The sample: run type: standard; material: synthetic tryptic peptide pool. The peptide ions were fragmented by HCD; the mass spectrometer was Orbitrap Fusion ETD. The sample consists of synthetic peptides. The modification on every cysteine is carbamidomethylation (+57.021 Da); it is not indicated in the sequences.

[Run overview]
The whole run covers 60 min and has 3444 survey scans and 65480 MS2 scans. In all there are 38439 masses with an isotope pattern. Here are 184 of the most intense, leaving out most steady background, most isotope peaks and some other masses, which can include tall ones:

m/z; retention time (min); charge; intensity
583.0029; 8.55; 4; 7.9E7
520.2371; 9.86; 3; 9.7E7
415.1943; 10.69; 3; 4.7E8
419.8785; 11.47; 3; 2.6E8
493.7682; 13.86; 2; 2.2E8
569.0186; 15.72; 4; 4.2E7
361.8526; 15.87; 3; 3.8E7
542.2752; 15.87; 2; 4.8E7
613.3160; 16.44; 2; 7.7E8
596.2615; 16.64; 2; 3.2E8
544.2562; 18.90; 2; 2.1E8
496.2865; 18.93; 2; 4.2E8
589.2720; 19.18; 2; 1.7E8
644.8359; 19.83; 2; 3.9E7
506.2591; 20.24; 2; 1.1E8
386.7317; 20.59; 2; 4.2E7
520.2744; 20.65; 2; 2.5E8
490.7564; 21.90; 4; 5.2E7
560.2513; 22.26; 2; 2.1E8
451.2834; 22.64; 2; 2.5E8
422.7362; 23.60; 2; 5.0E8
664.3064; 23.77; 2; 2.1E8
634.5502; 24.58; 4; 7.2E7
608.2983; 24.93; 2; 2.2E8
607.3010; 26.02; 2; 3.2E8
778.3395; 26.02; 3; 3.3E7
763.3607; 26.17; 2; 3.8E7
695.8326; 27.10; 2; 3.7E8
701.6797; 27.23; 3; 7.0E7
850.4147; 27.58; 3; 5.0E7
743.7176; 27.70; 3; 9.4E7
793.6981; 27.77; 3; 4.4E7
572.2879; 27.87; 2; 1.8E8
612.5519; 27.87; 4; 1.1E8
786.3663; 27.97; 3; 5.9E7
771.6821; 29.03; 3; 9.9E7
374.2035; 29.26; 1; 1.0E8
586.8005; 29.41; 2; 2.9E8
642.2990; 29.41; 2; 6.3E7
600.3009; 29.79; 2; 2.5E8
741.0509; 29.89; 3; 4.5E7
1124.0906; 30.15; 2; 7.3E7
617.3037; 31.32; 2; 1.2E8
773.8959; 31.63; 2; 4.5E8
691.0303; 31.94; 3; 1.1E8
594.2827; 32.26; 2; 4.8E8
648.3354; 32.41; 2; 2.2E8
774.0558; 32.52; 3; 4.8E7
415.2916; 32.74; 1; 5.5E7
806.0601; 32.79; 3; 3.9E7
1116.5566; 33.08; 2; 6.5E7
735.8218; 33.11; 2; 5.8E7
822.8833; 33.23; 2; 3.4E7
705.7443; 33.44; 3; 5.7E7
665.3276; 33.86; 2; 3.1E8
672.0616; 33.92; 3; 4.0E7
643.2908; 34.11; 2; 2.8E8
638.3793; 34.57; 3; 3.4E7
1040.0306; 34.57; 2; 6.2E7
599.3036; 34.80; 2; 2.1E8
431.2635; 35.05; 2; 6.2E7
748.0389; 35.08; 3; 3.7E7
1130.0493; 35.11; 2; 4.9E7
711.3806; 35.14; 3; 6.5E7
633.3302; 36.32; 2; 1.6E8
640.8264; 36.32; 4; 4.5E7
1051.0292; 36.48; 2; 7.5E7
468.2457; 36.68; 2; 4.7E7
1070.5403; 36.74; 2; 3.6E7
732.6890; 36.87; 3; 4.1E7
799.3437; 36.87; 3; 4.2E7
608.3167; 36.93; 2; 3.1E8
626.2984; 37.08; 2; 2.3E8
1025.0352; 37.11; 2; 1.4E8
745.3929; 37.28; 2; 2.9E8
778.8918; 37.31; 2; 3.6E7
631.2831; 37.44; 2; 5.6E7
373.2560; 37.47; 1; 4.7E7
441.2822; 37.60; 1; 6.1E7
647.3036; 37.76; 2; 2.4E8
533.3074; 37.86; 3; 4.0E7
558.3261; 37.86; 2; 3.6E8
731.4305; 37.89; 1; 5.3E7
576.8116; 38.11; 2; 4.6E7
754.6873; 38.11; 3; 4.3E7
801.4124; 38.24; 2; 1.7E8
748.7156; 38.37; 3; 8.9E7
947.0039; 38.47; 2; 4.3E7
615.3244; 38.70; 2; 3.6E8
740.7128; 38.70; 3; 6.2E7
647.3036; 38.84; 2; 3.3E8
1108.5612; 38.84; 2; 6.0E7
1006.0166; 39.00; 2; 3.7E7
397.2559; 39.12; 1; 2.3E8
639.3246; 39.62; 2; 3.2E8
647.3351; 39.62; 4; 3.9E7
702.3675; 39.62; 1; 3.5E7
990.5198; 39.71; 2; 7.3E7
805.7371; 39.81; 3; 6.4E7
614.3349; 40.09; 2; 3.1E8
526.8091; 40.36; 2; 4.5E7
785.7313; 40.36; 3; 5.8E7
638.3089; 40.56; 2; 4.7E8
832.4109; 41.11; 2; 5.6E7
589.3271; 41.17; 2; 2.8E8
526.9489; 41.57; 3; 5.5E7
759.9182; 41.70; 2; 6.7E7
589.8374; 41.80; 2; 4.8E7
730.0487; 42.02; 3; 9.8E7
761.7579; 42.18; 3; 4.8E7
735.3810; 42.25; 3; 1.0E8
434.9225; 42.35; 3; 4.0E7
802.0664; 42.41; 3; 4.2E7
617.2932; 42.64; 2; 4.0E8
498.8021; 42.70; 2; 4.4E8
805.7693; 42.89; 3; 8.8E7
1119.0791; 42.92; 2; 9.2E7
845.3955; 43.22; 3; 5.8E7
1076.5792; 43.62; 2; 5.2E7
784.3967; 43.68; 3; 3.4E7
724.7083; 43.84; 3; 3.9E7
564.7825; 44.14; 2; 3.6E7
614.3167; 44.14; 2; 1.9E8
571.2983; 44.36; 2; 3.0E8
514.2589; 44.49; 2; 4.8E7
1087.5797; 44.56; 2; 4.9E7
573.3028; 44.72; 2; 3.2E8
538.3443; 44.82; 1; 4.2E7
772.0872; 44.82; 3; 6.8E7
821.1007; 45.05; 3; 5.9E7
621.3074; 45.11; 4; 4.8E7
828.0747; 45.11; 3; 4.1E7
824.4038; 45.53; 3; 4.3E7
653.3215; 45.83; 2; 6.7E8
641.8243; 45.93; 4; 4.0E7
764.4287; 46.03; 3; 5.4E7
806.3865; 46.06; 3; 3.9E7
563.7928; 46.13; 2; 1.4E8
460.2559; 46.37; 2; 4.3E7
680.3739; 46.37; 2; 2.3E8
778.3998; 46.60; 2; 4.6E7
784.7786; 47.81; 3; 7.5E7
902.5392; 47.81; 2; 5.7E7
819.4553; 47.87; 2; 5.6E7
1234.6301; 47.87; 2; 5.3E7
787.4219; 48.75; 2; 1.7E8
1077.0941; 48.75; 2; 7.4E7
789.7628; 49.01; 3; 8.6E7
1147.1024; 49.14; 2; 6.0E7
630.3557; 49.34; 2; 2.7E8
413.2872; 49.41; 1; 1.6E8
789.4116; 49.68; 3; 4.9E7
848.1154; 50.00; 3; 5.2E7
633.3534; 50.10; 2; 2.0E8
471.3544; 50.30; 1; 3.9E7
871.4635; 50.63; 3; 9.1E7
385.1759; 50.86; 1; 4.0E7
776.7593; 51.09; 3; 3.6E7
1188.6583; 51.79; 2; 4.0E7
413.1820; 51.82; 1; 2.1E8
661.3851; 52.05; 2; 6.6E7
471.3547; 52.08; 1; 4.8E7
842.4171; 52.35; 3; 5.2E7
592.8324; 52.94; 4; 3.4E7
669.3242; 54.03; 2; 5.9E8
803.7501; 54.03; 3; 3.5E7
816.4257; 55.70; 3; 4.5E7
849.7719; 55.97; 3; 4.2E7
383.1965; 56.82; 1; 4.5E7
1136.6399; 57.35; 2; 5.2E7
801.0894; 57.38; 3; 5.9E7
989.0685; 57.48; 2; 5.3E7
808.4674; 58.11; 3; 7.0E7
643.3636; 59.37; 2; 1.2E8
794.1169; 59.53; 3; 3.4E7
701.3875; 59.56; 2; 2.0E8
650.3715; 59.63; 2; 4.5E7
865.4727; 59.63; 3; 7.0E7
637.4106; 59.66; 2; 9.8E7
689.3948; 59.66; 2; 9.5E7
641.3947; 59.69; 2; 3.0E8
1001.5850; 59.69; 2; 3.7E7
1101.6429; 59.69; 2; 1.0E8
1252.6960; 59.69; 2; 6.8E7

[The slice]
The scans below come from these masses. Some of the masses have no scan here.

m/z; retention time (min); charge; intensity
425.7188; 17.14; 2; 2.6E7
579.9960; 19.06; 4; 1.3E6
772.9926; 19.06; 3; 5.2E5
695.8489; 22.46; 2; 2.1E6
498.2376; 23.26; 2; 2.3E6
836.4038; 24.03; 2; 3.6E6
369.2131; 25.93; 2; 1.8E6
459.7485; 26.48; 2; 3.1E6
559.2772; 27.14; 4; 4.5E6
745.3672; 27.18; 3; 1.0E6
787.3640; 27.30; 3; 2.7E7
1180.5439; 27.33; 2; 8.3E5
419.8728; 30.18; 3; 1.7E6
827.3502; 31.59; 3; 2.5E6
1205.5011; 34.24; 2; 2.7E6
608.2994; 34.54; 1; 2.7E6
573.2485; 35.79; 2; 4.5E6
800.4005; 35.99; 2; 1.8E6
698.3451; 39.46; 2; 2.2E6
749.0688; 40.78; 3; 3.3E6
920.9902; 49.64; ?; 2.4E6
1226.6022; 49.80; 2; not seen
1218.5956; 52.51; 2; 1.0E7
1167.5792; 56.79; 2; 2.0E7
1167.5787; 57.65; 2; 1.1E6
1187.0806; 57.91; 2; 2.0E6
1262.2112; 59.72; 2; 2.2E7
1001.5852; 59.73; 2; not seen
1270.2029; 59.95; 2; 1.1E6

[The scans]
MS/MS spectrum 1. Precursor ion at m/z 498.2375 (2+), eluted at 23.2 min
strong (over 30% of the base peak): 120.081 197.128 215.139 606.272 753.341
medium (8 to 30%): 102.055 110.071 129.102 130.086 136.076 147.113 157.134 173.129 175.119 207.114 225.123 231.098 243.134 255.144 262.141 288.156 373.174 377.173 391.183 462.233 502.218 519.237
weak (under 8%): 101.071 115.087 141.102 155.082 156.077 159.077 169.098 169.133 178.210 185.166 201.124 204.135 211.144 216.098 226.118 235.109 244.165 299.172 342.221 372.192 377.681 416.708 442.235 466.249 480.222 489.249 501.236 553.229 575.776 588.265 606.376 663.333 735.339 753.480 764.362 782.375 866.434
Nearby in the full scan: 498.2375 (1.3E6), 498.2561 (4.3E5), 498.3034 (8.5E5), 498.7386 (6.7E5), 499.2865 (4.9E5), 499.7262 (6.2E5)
Fragment annotation:
y1 +K	147.113
y2 +D	262.141
y3 +E	391.183
y4 +Q	519.237
y5 +S	606.272
y6 +F	753.341
y6 2+	377.173
y7 +L	866.434
b2 +EL	243.134
y1-H2O	129.102
y1-NH3	130.086
y3-H2O	373.174
y4-H2O	501.236
y4-NH3	502.218
y6-H2O	735.339
b2-H2O	225.123
b3-H2O	372.192
b5-NH3	588.265
a1	102.055
a2	215.139
internal-FS-CO	207.114
internal-SQ	216.098
internal-FS	235.109
Q immonium	101.071
F immonium	120.081
y6 2+ isotope	377.681
Rank 1: ELFSQEDK
Conf.: near certain
Alternative assignments: none

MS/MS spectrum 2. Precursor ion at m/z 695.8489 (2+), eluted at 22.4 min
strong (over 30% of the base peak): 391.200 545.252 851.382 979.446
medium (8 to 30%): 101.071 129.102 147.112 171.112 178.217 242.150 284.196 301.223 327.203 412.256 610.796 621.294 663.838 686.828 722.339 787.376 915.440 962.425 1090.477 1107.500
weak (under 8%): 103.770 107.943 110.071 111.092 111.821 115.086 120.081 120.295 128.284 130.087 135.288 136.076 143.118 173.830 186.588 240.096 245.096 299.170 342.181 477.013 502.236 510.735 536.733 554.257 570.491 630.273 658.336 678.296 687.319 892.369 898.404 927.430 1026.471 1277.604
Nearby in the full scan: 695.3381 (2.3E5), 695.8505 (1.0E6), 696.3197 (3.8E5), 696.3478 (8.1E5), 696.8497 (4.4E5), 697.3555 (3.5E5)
Fragment annotation:
y1 +K	147.112
y3 +PM(ox)	391.200
y5 +TE	621.294
y6 +T	722.339
y7 +E	851.382
y8 +Q	979.446
y9 +Q	1107.500
y9 2+	554.257
y10 2+ +L	610.796
y11 +G	1277.604
b2 +LG	171.112
b3 +L	284.196
b4 +Q	412.256
y1-H2O	129.102
y1-NH3	130.087
y3-CH4SO	327.203
y4-H2O	502.236
y6-CH4SO	658.336
y7-CH4SO	787.376
y8-CH4SO	915.440
y8-NH3	962.425
y9-NH3	1090.477
y9-H2O 2+	545.252
a2	143.118
internal-LQ	242.150
internal-PM(ox)	245.096
internal-GLQ	299.170
Q immonium	101.071
Rank 1: LGLQQETTEPM(ox)K
Conf.: near certain
Alternative assignments: none

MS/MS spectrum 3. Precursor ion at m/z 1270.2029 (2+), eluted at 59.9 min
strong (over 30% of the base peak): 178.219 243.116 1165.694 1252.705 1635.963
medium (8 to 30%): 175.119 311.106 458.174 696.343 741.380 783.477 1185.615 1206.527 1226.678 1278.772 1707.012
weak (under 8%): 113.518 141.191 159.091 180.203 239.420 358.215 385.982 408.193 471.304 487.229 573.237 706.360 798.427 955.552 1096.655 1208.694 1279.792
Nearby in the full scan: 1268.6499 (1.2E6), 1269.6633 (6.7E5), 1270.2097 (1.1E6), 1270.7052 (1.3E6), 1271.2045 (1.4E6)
Fragment annotation:
y1 +R	175.119
y7	783.477
y9 +AT	955.552
y11 +PI	1165.694
y12 +L	1278.772
y15 +PFL	1635.963
y16 +A	1707.012
b4	573.237
b3-H2O	408.193
internal-PFL	358.215
internal-YM(ox)F	458.174
y12 isotope	1279.792
Rank 1: YVYM(ox)FLAPFLLPIATPLVAVER
Conf.: very likely
Alternative assignments: none

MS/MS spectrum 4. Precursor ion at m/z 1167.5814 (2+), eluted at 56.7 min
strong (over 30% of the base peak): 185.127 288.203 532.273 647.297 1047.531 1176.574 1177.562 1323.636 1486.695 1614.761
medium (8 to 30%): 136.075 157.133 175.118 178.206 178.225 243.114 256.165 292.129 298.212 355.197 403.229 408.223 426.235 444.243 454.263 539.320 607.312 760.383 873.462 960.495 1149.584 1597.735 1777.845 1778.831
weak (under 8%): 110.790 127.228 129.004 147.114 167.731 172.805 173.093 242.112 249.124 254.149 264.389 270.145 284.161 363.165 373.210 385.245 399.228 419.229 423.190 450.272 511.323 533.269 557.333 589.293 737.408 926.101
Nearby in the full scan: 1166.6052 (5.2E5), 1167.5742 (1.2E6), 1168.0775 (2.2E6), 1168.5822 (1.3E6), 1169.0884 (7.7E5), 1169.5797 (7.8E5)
Fragment annotation:
y1 +R	175.118
y2 +L	288.203
y3 +D	403.229
y4 +E	532.273
y5 +D	647.297
y6 +I	760.383
y7 +L	873.462
y8 +S	960.495
y9 +S	1047.531
y10 +E	1176.574
y11 +F	1323.636
y12 +Y	1486.695
y13 +Q	1614.761
y14 +Y	1777.845
b2 +LA	185.127
b3 +L	298.212
b4 +S	385.245
b6 +TA	557.333
y13-NH3	1597.735
b6-H2O	539.320
a2	157.133
internal-TA	173.093
internal-YQ	292.129
internal-AYQ	363.165
internal-ALST	373.210
internal-STAY	423.190
Y immonium	136.075
y4 isotope	533.269
y10 isotope	1177.562
y14 isotope	1778.831
Rank 1: LALSTAYQYFESSLIDEDLR
Conf.: near certain
Alternative assignments: none

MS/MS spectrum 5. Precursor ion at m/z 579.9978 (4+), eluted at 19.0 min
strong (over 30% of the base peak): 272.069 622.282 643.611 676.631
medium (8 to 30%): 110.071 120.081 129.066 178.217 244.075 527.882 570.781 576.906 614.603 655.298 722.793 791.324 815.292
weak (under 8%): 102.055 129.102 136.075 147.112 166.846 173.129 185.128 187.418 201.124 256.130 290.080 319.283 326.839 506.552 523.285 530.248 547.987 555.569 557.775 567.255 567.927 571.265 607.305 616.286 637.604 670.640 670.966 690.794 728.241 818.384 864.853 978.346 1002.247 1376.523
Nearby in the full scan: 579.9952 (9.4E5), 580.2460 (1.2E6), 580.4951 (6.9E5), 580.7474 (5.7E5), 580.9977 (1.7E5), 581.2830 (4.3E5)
Fragment annotation:
y1 +K	147.112
y6	728.241
y7 +S	815.292
y8 +Y	978.346
y13 2+	722.793
y14 2+ +H	791.324
y14 3+	527.882
y15 2+ +F	864.853
y15 3+	576.906
y16 3+ +L	614.603
y17 3+ +S	643.611
y18 3+ +V	676.631
b2 +EC	290.080
y1-H2O	129.102
y13-CH4SO 2+	690.794
b2-H2O	272.069
a1	102.055
internal-SL-CO	173.129
internal-SL	201.124
H immonium	110.071
F immonium	120.081
Y immonium	136.075
Rank 1: ECVSLFHGGKSHYSCGGCM(ox)K
Conf.: near certain
Alternative assignments: none

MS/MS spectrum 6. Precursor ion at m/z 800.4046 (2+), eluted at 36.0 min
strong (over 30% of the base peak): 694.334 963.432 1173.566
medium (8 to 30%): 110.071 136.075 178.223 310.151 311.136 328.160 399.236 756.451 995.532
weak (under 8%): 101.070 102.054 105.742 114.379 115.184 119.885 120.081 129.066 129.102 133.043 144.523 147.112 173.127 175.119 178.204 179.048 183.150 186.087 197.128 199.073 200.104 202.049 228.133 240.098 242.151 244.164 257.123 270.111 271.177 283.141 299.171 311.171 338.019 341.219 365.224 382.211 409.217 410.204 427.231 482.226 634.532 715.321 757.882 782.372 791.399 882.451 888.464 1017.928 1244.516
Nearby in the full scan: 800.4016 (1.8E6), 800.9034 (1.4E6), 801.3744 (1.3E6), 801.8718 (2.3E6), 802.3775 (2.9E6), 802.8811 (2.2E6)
Fragment annotation:
y1 +C	179.048
y6	694.334
y9 +PGD	963.432
y11 +PL	1173.566
b2 +QG	186.087
b3 +A	257.123
b4 +A	328.160
b5 +V	427.231
b3-NH3	240.098
b4-H2O	310.151
b4-NH3	311.136
b5-H2O	409.217
b5-NH3	410.204
a1	101.070
a5	399.236
p-H2O 2+	791.399
internal-GA	129.066
internal-VP	197.128
internal-GAA	200.104
internal-AAV	242.151
internal-PGD	270.111
internal-GAAV	299.171
H immonium	110.071
C(cam) immonium	133.043
Rank 1: QGAAVPLPGDPPHALC
Conf.: very likely
Alternative assignments: none

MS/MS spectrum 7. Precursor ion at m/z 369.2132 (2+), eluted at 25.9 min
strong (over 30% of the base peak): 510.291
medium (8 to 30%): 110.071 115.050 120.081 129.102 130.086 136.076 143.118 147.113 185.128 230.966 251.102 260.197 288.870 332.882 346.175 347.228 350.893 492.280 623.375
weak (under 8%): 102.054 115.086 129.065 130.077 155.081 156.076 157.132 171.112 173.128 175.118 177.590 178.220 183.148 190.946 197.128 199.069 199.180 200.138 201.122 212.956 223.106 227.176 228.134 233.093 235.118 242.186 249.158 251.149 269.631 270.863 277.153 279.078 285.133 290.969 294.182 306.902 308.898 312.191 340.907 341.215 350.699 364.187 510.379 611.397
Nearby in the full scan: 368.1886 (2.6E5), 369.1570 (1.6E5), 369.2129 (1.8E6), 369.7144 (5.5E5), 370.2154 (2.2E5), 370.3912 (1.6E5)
Fragment annotation:
y1 +K	147.113
y2 +L	260.197
y3 +S	347.228
y4 +Y	510.291
y5 +I	623.375
y5 2+	312.191
b2 +GG	115.050
b3 +I	228.134
y1-H2O	129.102
y1-NH3	130.086
y2-H2O	242.186
y4-H2O	492.280
a3	200.138
internal-GI-CO	143.118
internal-GI	171.112
internal-SL-CO	173.128
internal-SL	201.122
internal-YS-CO	223.106
internal-YS-H2O	233.093
internal-IY-CO	249.158
internal-YS	251.102
internal-IY	277.153
internal-IYS-H2O	346.175
internal-IYS	364.187
Y immonium	136.076
Rank 1: GGIYSLK
Conf.: near certain
Alternative assignments: none

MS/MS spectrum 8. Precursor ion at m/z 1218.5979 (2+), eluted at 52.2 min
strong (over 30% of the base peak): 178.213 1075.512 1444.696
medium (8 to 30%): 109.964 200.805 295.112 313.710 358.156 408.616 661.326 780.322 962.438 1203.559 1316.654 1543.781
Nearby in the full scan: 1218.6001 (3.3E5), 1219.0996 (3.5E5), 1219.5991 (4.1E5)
Fragment annotation:
y6	661.326
y8 +WD	962.438
y9 +L	1075.512
y10 +Q	1203.559
y11 +L	1316.654
y12 +Q	1444.696
y13 +V	1543.781
b2 +MY	295.112
b6	780.322
internal-LED	358.156
Rank 1: MYLEDQIVQLQLWDTAGQER
Conf.: very likely
Alternative assignments: none

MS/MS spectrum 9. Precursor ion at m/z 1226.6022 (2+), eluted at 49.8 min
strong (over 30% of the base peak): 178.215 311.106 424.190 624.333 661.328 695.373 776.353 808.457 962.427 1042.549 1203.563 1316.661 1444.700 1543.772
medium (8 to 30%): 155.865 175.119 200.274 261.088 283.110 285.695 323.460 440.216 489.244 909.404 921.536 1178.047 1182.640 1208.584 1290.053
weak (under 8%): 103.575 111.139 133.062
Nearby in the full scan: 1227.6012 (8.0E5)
Against scan 8, the neutral mass is about 16.01 Da heavier. Recurring here: scan 8's y6, y8, y10, y11 and y13.
Fragment annotation:
y1 +R	175.119
y4 +GQE	489.244
y6 +TA	661.328
y7 +D	776.353
y8 +W	962.427
y10 +QL	1203.563
y11 +L	1316.661
y13 +VQ	1543.772
b2 +M(ox)Y	311.106
b3 +L	424.190
b7	909.404
a2	283.110
Rank 1: M(ox)YLEDQIVQLQLWDTAGQER
Conf.: very likely
Alternative assignments: none

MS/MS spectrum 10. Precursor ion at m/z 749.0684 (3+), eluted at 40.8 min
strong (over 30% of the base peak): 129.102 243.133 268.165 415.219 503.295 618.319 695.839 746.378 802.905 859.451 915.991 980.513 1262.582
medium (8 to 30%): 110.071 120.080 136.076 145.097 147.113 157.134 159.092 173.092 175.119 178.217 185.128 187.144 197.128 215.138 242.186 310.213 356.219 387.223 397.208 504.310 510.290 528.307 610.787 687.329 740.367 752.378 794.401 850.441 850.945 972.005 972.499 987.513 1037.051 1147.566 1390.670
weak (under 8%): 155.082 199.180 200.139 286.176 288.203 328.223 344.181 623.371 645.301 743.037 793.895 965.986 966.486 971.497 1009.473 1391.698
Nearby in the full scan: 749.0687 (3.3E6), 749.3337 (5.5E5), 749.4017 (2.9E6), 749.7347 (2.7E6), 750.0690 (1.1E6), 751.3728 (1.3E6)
Fragment annotation:
y1 +R	175.119
y2 +L	288.203
y4 +SQ	503.295
y5 +D	618.319
y6 +Q	746.378
y7 +I	859.451
y8 +Q	987.513
y9 +C	1147.566
y10 +D	1262.582
y11 +K	1390.670
y11 2+	695.839
y12 2+ +L	752.378
y13 2+ +T	802.905
y15 2+ +IL	915.991
y16 2+ +E	980.513
y17 2+ +L	1037.051
b2 +AT	173.092
b3 +L	286.176
b4 +E	415.219
b5 +I	528.307
y11-NH3 2+	687.329
y13-H2O 2+	793.895
y13-NH3 2+	794.401
y14-H2O 2+	850.441
y14-NH3 2+	850.945
y16-H2O 2+	971.497
y16-NH3 2+	972.005
b2-H2O	155.082
b3-H2O	268.165
b4-H2O	397.208
b5-H2O	510.290
b6-H2O	623.371
a2	145.097
a4	387.223
internal-TL-CO	187.144
internal-TL-H2O	197.128
internal-TL	215.138
internal-LK	242.186
internal-LE	243.133
internal-ILT-H2O	310.213
internal-ILT	328.223
internal-TLE	344.181
internal-LEI	356.219
y16-NH3 2+ isotope	972.499
Rank 1: ATLEILTLKDCQIQDSQLR
Conf.: near certain
Alternative assignments: none

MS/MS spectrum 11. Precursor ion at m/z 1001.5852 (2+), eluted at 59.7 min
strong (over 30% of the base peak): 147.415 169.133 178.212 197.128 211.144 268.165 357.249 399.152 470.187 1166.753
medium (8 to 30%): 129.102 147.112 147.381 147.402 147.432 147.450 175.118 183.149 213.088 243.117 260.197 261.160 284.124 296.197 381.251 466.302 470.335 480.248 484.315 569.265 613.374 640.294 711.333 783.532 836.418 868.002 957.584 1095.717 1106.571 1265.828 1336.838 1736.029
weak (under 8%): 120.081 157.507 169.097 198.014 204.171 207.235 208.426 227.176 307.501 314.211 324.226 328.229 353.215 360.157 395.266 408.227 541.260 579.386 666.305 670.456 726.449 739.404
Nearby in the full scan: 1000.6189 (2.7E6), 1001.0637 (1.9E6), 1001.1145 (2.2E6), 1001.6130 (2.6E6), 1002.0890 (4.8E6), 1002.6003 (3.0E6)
Fragment annotation:
y1 +K	147.112
y2 +L	260.197
y3 +P	357.249
y4 +L	470.335
y6 +SL	670.456
y7 +L	783.532
y10 +AQI	1095.717
y11 +A	1166.753
y12 +V	1265.828
y13 +A	1336.838
y14 2+ +D	726.449
y17 2+ +PDA	868.002
b2 +PV	197.128
b3 +A	268.165
b5 +PD	480.248
b7 +AD	666.305
b9 +AV	836.418
b12 +AAQ	1106.571
y1-H2O	129.102
a2	169.133
internal-AP	169.097
internal-LP-CO	183.149
internal-LP	211.144
internal-PD	213.088
internal-IL	227.176
internal-APD	284.124
internal-ILS-H2O	296.197
internal-ILS	314.211
internal-LLP	324.226
internal-PDAD	399.152
internal-PDADA	470.187
internal-PDADAV	569.265
Rank 1: PVAPDADAVAAQILSLLPLK
Conf.: near certain
Alternative assignments: none

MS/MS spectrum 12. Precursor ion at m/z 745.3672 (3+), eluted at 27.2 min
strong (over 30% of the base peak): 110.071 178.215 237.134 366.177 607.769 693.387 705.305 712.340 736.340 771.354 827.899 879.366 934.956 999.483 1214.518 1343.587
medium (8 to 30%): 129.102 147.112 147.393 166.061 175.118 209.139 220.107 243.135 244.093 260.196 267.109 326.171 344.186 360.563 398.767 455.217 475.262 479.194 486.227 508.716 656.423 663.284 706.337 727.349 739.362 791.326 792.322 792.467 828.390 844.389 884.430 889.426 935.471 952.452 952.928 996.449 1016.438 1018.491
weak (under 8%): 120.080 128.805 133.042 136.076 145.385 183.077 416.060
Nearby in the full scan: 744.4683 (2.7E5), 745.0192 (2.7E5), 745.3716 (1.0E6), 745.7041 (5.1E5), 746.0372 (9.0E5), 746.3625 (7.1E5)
Fragment annotation:
y1 +R	175.118
y4 +GSC	479.194
y6 +PE	705.305
y7 +S	792.322
y8 +S	879.366
y9 +H	1016.438
y9 2+	508.716
y11 +PT	1214.518
y11 2+	607.769
y12 +E	1343.587
y14 2+ +VV	771.354
y15 2+ +L	827.899
y16 2+ +L	884.430
y17 2+ +T	934.956
y18 2+ +E	999.483
y19 3+ +H	712.340
b2 +VH	237.134
b3 +E	366.177
b6 +TLL	693.387
b7 +V	792.467
y12-H2O 2+	663.284
a2	209.139
p-H2O 3+	739.362
internal-HE	267.109
internal-VEP	326.171
internal-ETL	344.186
H immonium	110.071
C(cam) immonium	133.042
y15 2+ isotope	828.390
y17 2+ isotope	935.471
Rank 1: VHETLLVVEPTHSSPEGSCR
Conf.: near certain
Alternative assignments: none

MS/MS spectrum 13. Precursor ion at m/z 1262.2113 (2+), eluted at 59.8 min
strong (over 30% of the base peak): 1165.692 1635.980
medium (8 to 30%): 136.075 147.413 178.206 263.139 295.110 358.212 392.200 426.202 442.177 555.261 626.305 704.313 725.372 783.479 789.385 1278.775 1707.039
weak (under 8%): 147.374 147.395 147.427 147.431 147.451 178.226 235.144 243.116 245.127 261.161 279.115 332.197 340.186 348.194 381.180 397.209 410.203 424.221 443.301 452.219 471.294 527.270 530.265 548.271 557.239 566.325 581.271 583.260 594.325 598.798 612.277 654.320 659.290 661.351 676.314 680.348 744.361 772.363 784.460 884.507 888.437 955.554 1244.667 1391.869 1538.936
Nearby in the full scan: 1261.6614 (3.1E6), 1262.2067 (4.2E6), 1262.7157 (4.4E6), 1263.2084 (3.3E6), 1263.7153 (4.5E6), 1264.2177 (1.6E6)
Compared with scan 3, the neutral mass is about 15.98 Da lighter. Shared peaks include that scan's y7, y9, y11, y12, y15 and y16.
Fragment annotation:
y7	783.479
y8 +T	884.507
y9 +A	955.554
y11 +PI	1165.692
y12 +L	1278.775
y13 +L	1391.869
y14 +F	1538.936
y15 +P	1635.980
y16 +A	1707.039
b2 +YV	263.139
b3 +Y	426.202
b4 +M	557.239
b5 +F	704.313
b7 +LA	888.437
b2-H2O	245.127
a2	235.144
a5	676.314
internal-FL	261.161
internal-MF	279.115
internal-YM	295.110
internal-FLA	332.197
internal-PFL	358.212
internal-MFL	392.200
internal-YMF	442.177
internal-PFLL	471.294
internal-YMFL	555.261
Y immonium	136.075
Rank 1: YVYMFLAPFLLPIATPLVAVER
Conf.: near certain
Alternative assignments: none

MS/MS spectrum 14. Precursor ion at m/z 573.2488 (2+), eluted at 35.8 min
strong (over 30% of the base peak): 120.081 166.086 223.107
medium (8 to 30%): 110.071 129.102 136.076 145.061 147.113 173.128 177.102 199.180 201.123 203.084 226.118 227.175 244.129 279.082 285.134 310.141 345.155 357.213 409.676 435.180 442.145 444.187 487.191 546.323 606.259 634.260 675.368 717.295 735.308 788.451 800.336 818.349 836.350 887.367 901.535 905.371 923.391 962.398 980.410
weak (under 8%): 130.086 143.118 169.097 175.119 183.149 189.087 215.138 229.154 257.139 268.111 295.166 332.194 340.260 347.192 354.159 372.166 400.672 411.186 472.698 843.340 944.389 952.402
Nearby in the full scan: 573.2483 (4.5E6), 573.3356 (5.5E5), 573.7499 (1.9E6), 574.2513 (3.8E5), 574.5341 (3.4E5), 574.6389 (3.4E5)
Fragment annotation:
y1 +F	166.086
y2 +G	223.107
y3 +S	310.141
y4 +T	411.186
b2 +FH	285.134
b3 +S	372.166
b4 +D	487.191
b5 +F	634.260
b6 +T	735.308
b7 +T	836.350
b8 +S	923.391
b9 +G	980.410
b3-H2O	354.159
b6-H2O	717.295
b7-H2O	818.349
b7-H2O 2+	409.676
b8-H2O	905.371
b9-H2O	962.398
a2	257.139
a5	606.259
a9	952.402
internal-SG	145.061
internal-TS	189.087
H immonium	110.071
F immonium	120.081
Rank 1: FHSDFTTSGF
Conf.: near certain
Alternative assignments: none

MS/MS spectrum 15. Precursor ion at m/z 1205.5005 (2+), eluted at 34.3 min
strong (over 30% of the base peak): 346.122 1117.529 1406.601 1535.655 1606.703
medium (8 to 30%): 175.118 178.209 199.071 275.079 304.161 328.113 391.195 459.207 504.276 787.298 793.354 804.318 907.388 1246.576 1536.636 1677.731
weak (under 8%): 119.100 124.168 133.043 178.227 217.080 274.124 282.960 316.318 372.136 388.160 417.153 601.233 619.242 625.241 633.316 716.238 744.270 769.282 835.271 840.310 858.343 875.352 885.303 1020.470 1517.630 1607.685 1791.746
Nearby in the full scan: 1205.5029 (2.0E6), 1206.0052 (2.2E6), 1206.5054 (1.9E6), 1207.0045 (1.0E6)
Fragment annotation:
y1 +R	175.118
y2 +E	304.161
y3 +S	391.195
y4 +L	504.276
y5 +E	633.316
y6 +C	793.354
y7 +N	907.388
y8 +L	1020.470
y9 +P	1117.529
y10 +E	1246.576
y11 +C	1406.601
y12 +E	1535.655
y13 +A	1606.703
y14 +A	1677.731
y15 +N	1791.746
b2 +DT	217.080
b3 +E	346.122
b4 +I	459.207
b5 +C	619.242
b7 +NA	804.318
b8 +A	875.352
y12-H2O	1517.630
b2-H2O	199.071
b3-H2O	328.113
b5-H2O	601.233
b6-NH3	716.238
b7-NH3	787.298
b8-NH3	858.343
internal-IC	274.124
internal-CN	275.079
internal-ICN	388.160
internal-CNAA	417.153
C(cam) immonium	133.043
y12 isotope	1536.636
y13 isotope	1607.685
Rank 1: DTEICNAAECEPLNCELSER
Conf.: near certain
Alternative assignments: none

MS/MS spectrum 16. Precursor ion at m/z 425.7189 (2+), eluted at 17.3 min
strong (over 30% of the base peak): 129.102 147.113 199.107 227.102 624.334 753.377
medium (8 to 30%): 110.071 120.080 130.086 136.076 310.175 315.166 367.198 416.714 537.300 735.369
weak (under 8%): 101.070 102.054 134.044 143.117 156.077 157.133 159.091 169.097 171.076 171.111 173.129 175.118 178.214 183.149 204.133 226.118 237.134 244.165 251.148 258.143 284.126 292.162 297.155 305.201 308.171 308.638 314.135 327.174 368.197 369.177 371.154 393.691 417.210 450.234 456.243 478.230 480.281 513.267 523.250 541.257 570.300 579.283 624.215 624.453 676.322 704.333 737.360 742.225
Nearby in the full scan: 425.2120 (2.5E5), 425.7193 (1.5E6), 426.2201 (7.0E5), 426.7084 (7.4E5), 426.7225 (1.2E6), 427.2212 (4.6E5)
Fragment annotation:
y1 +K	147.113
y2 +Y	310.175
y3 +G	367.198
y4 +L	480.281
y5 +G	537.300
y6 +S	624.334
y7 +E	753.377
b2 +PE	227.102
b3 +S	314.135
b4 +G	371.154
b6 +LG	541.257
b7 +Y	704.333
y1-H2O	129.102
y1-NH3	130.086
y2-H2O	292.162
y7-H2O	735.369
b6-H2O	523.250
a2	199.107
a6	513.267
a7	676.322
p-H2O 2+	416.714
p-NH3 2+	417.210
internal-GL-CO	143.117
internal-GL	171.111
internal-SGL	258.143
internal-SGLG	315.166
E immonium	102.054
Y immonium	136.076
y3 isotope	368.197
Rank 1: PESGLGYK
Conf.: near certain
Alternative assignments: none

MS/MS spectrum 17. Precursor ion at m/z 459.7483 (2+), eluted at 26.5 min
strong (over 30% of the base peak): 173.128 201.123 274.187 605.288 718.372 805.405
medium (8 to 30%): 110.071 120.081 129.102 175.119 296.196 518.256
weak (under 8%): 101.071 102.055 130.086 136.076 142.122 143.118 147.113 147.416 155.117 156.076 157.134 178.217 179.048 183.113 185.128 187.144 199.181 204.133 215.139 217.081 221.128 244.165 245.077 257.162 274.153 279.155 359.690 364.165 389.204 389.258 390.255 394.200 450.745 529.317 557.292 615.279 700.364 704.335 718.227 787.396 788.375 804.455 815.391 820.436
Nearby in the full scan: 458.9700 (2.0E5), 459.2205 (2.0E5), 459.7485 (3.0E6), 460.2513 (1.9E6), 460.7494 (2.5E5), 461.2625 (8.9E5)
Fragment annotation:
y1 +R	175.119
y2 +V	274.187
y4 +ED	518.256
y5 +S	605.288
y6 +L	718.372
y6 2+	359.690
y7 +S	805.405
b2 +IS	201.123
y2-NH3	257.162
y6-H2O	700.364
y7-H2O	787.396
y7-NH3	788.375
y7-H2O 2+	394.200
b2-H2O	183.113
b3-H2O	296.196
a2	173.128
p-H2O 2+	450.745
internal-SE	217.081
internal-ED	245.077
E immonium	102.055
Rank 1: ISLSEDVR
Conf.: near certain
Alternative assignments: none

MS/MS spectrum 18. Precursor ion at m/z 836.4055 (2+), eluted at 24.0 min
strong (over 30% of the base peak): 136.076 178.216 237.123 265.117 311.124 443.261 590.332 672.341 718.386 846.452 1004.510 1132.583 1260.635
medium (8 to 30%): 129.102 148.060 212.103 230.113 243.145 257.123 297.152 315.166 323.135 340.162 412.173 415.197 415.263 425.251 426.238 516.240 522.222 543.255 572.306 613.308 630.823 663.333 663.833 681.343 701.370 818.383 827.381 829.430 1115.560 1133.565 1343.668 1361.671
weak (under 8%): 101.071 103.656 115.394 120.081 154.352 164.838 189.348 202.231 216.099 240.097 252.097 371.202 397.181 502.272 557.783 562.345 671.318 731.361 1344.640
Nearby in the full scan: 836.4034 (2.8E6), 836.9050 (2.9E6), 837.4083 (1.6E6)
Fragment annotation:
y1 +E	148.060
y2 +Y	311.124
y3 +T	412.173
b2 +KN	243.145
b4 +TV	443.261
b5 +F	590.332
b6 +Q	718.386
b7 +Q	846.452
b9 +GT	1004.510
b10 +Q	1132.583
b11 +Q	1260.635
b11 2+	630.823
b12 +T	1361.671
b12 2+	681.343
y4-H2O	522.222
b4-H2O	425.251
b4-NH3	426.238
b5-H2O	572.306
b6-NH3	701.370
b7-NH3	829.430
b10-NH3	1115.560
b10-H2O 2+	557.783
b12-H2O	1343.668
b12-NH3	1344.640
b12-H2O 2+	672.341
a4	415.263
p-H2O 2+	827.381
internal-TQ-H2O	212.103
internal-NT	216.099
internal-TQ	230.113
internal-TY-CO	237.123
internal-QQ	257.123
internal-TY	265.117
internal-NTV-H2O	297.152
internal-NTV	315.166
internal-QQGT	415.197
Q immonium	101.071
F immonium	120.081
Y immonium	136.076
Rank 1: KNTVFQQGTQQTYE
Conf.: near certain
Alternative assignments: none

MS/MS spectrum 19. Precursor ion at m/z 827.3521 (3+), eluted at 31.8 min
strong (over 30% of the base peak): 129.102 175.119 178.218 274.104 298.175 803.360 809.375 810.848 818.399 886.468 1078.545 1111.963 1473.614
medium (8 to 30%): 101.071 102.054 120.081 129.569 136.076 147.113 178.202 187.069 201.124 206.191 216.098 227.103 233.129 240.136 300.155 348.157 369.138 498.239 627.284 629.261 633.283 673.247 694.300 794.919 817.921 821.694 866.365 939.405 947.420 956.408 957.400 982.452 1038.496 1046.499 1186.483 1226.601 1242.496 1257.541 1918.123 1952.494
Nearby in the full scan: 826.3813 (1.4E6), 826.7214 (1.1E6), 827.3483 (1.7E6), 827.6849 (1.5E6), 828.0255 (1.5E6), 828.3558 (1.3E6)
Fragment annotation:
y1 +R	175.119
y4 +GEH	498.239
y5 +E	627.284
y8 +EAE	956.408
y10 +TE	1186.483
y11 +A	1257.541
y11 2+	629.261
y13 +SE	1473.614
y14 2+ +F	810.848
y16 2+ +EQ	939.405
y19 2+ +SEE	1111.963
y7-H2O	809.375
y15-NH3 2+	866.365
b3-H2O	240.136
p-NH3 3+	821.694
Q immonium	101.071
E immonium	102.054
F immonium	120.081
y8 isotope	957.400
Rank 1: GSISEEEQFSEATEEAEEGEHR
Conf.: very likely
Alternative assignments: none

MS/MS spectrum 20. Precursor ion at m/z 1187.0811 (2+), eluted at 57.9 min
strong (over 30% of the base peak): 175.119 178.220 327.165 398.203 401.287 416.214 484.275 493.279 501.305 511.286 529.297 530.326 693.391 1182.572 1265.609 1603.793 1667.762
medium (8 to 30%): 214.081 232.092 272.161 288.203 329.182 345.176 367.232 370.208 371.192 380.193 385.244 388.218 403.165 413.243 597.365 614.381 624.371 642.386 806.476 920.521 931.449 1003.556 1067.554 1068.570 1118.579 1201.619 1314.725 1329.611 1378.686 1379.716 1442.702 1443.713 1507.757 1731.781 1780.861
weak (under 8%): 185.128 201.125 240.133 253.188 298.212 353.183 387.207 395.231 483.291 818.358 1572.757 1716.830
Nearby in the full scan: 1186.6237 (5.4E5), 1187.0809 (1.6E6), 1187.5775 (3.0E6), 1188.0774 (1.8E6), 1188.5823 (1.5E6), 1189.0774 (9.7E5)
Fragment annotation:
y1 +R	175.119
y2 +I	288.203
y3 +L	401.287
y4 +E	530.326
y5 +Y	693.391
y6 +I	806.476
y7 +N	920.521
y8 +M(ox)	1067.554
y9 +D	1182.572
y10 +M(ox)	1329.611
y11 +L	1442.702
y13 +CE	1731.781
b3 +SGS	232.092
b4 +L	345.176
b5 +A	416.214
b6 +L	529.297
b7 +I	642.386
b9 +CE	931.449
y8-CH4SO	1003.556
y9-CH4SO	1118.579
y10-CH4SO	1265.609
y11-CH4SO	1378.686
y12-CH4SO	1507.757
y13-CH4SO	1667.762
y14-CH4SO	1780.861
b3-H2O	214.081
b4-H2O	327.165
b5-H2O	398.203
b6-H2O	511.286
b7-H2O	624.371
a5	388.218
a6	501.305
a7	614.381
internal-LA	185.128
internal-SL	201.125
internal-SLA	272.161
internal-LAL	298.212
internal-GSLA	329.182
internal-SLAL	385.244
internal-LIC	387.207
internal-ICE	403.165
y8 isotope	1068.570
y11 isotope	1443.713
Rank 1: SGSLALICELM(ox)DM(ox)NIYELIR
Conf.: near certain
Alternative assignments: none

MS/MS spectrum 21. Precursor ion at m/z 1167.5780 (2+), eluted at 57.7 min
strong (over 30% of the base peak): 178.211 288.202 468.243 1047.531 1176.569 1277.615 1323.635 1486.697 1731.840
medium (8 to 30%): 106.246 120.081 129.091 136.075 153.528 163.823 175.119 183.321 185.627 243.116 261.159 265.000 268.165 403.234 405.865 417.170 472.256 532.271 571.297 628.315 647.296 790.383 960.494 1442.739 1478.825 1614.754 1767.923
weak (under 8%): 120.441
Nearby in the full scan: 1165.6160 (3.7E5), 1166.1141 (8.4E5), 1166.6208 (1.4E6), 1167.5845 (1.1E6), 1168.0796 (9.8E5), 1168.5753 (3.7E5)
The same precursor as scan 4. Shared peaks include that scan's y4, y5, y8, y9, y10, y11, y12 and y13.
Fragment annotation:
y1 +R	175.119
y2 +L	288.202
y4 +ED	532.271
y5 +D	647.296
y8 +SLI	960.494
y9 +S	1047.531
y10 +E	1176.569
y11 +F	1323.635
y12 +Y	1486.697
y13 +Q	1614.754
F immonium	120.081
Y immonium	136.075
Rank 1: LALSTAYQYFESSLIDEDLR
Conf.: near certain
Alternative assignments: none

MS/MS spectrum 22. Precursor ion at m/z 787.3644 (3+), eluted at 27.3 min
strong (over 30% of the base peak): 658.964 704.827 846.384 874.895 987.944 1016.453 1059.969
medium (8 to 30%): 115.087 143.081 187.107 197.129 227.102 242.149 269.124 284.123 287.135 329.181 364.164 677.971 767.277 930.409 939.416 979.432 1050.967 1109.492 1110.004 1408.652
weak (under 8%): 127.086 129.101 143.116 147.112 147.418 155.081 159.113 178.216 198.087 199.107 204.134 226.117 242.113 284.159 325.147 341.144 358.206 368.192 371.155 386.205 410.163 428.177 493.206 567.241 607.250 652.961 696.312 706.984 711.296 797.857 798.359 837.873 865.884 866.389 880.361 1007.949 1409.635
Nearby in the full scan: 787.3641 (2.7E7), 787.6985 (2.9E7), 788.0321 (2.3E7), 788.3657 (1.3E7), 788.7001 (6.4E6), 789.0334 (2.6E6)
Fragment annotation:
y1 +K	147.112
y2 +G	204.134
y3 +C	364.164
y4 +E	493.206
y5 +N	607.250
y6 +C	767.277
y7 +I	880.361
y11	1408.652
y11 2+	704.827
y13 2+ +GE	797.857
y14 2+ +P	846.384
y15 2+ +G	874.895
y16 2+ +E	939.416
y17 2+ +P	987.944
y18 2+ +G	1016.453
y19 2+ +S	1059.969
y19 3+	706.984
y20 2+ +V	1109.492
b2 +AA	143.081
b3 +V	242.149
b4 +S	329.181
b5 +G	386.205
y1-H2O	129.101
y2-NH3	187.107
y11-NH3 2+	696.312
y14-NH3 2+	837.873
y15-H2O 2+	865.884
y15-NH3 2+	866.389
y16-H2O 2+	930.409
y17-NH3 2+	979.432
y18-NH3 2+	1007.949
y19-H2O 2+	1050.967
b5-H2O	368.192
a2	115.087
a5	358.206
internal-GP-CO	127.086
internal-GP	155.081
internal-PE-CO	199.107
internal-PE	227.102
internal-SGP	242.113
internal-GPE	284.123
internal-GPEG	341.144
internal-SGPE	371.155
internal-PEGPGE	567.241
y13 2+ isotope	798.359
y20 2+ isotope	1110.004
y11 isotope	1409.635
Rank 1: AAVSGPEGPGEPRQFICNECGK
Conf.: near certain
Alternative assignments: none

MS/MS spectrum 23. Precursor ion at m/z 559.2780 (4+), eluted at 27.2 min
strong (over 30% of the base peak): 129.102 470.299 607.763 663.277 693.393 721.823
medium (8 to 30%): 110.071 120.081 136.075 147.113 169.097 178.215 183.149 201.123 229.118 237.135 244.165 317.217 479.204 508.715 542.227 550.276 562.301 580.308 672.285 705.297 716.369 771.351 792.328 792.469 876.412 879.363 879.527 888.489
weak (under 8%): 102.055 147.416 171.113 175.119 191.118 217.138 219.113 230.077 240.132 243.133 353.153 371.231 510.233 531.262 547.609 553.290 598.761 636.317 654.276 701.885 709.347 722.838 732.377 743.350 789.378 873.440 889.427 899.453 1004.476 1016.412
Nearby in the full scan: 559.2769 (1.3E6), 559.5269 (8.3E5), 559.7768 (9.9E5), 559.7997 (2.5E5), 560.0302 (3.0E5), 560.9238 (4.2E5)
Same neutral mass as scan 12, at another charge and at about the same time. Shared peaks include that scan's y1, y4, y6, y7, y8, y9 2+, y11 2+ and y14 2+.
Fragment annotation:
y1 +R	175.119
y4 +GSC	479.204
y6 +PE	705.297
y6 2+	353.153
y7 +S	792.328
y8 +S	879.363
y9 +H	1016.412
y9 2+	508.715
y11 2+ +PT	607.763
y12 2+ +E	672.285
y13 2+ +V	721.823
y14 2+ +V	771.351
b2 +VH	237.135
b5 +ETL	580.308
b6 +L	693.393
y11-H2O 2+	598.761
y12-H2O 2+	663.277
b5-H2O	562.301
internal-VE-CO	201.123
internal-VE	229.118
internal-PTHSS	510.233
E immonium	102.055
H immonium	110.071
Rank 1: VHETLLVVEPTHSSPEGSCR
Conf.: near certain
Alternative assignments: none

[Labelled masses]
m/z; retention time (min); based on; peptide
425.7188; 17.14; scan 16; PESGLGYK
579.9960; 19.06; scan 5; ECVSLFHGGKSHYSCGGCM(ox)K
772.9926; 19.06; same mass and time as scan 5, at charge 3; ECVSLFHGGKSHYSCGGCM(ox)K
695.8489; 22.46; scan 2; LGLQQETTEPM(ox)K
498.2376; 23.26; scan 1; ELFSQEDK
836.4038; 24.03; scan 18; KNTVFQQGTQQTYE
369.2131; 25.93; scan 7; GGIYSLK
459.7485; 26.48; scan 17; ISLSEDVR
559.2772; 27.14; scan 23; VHETLLVVEPTHSSPEGSCR
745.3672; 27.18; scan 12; VHETLLVVEPTHSSPEGSCR
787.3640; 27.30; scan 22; AAVSGPEGPGEPRQFICNECGK
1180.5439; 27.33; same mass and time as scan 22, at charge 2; AAVSGPEGPGEPRQFICNECGK
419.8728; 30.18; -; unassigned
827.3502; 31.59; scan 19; GSISEEEQFSEATEEAEEGEHR
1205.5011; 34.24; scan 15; DTEICNAAECEPLNCELSER
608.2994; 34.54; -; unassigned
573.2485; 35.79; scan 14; FHSDFTTSGF
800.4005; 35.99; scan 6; QGAAVPLPGDPPHALC
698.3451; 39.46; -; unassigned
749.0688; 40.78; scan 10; ATLEILTLKDCQIQDSQLR
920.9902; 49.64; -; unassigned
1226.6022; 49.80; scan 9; M(ox)YLEDQIVQLQLWDTAGQER
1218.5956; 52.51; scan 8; MYLEDQIVQLQLWDTAGQER
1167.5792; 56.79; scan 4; LALSTAYQYFESSLIDEDLR
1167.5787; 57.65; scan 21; LALSTAYQYFESSLIDEDLR
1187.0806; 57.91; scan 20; SGSLALICELM(ox)DM(ox)NIYELIR
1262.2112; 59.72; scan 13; YVYMFLAPFLLPIATPLVAVER
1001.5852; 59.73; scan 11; PVAPDADAVAAQILSLLPLK
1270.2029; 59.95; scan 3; YVYM(ox)FLAPFLLPIATPLVAVER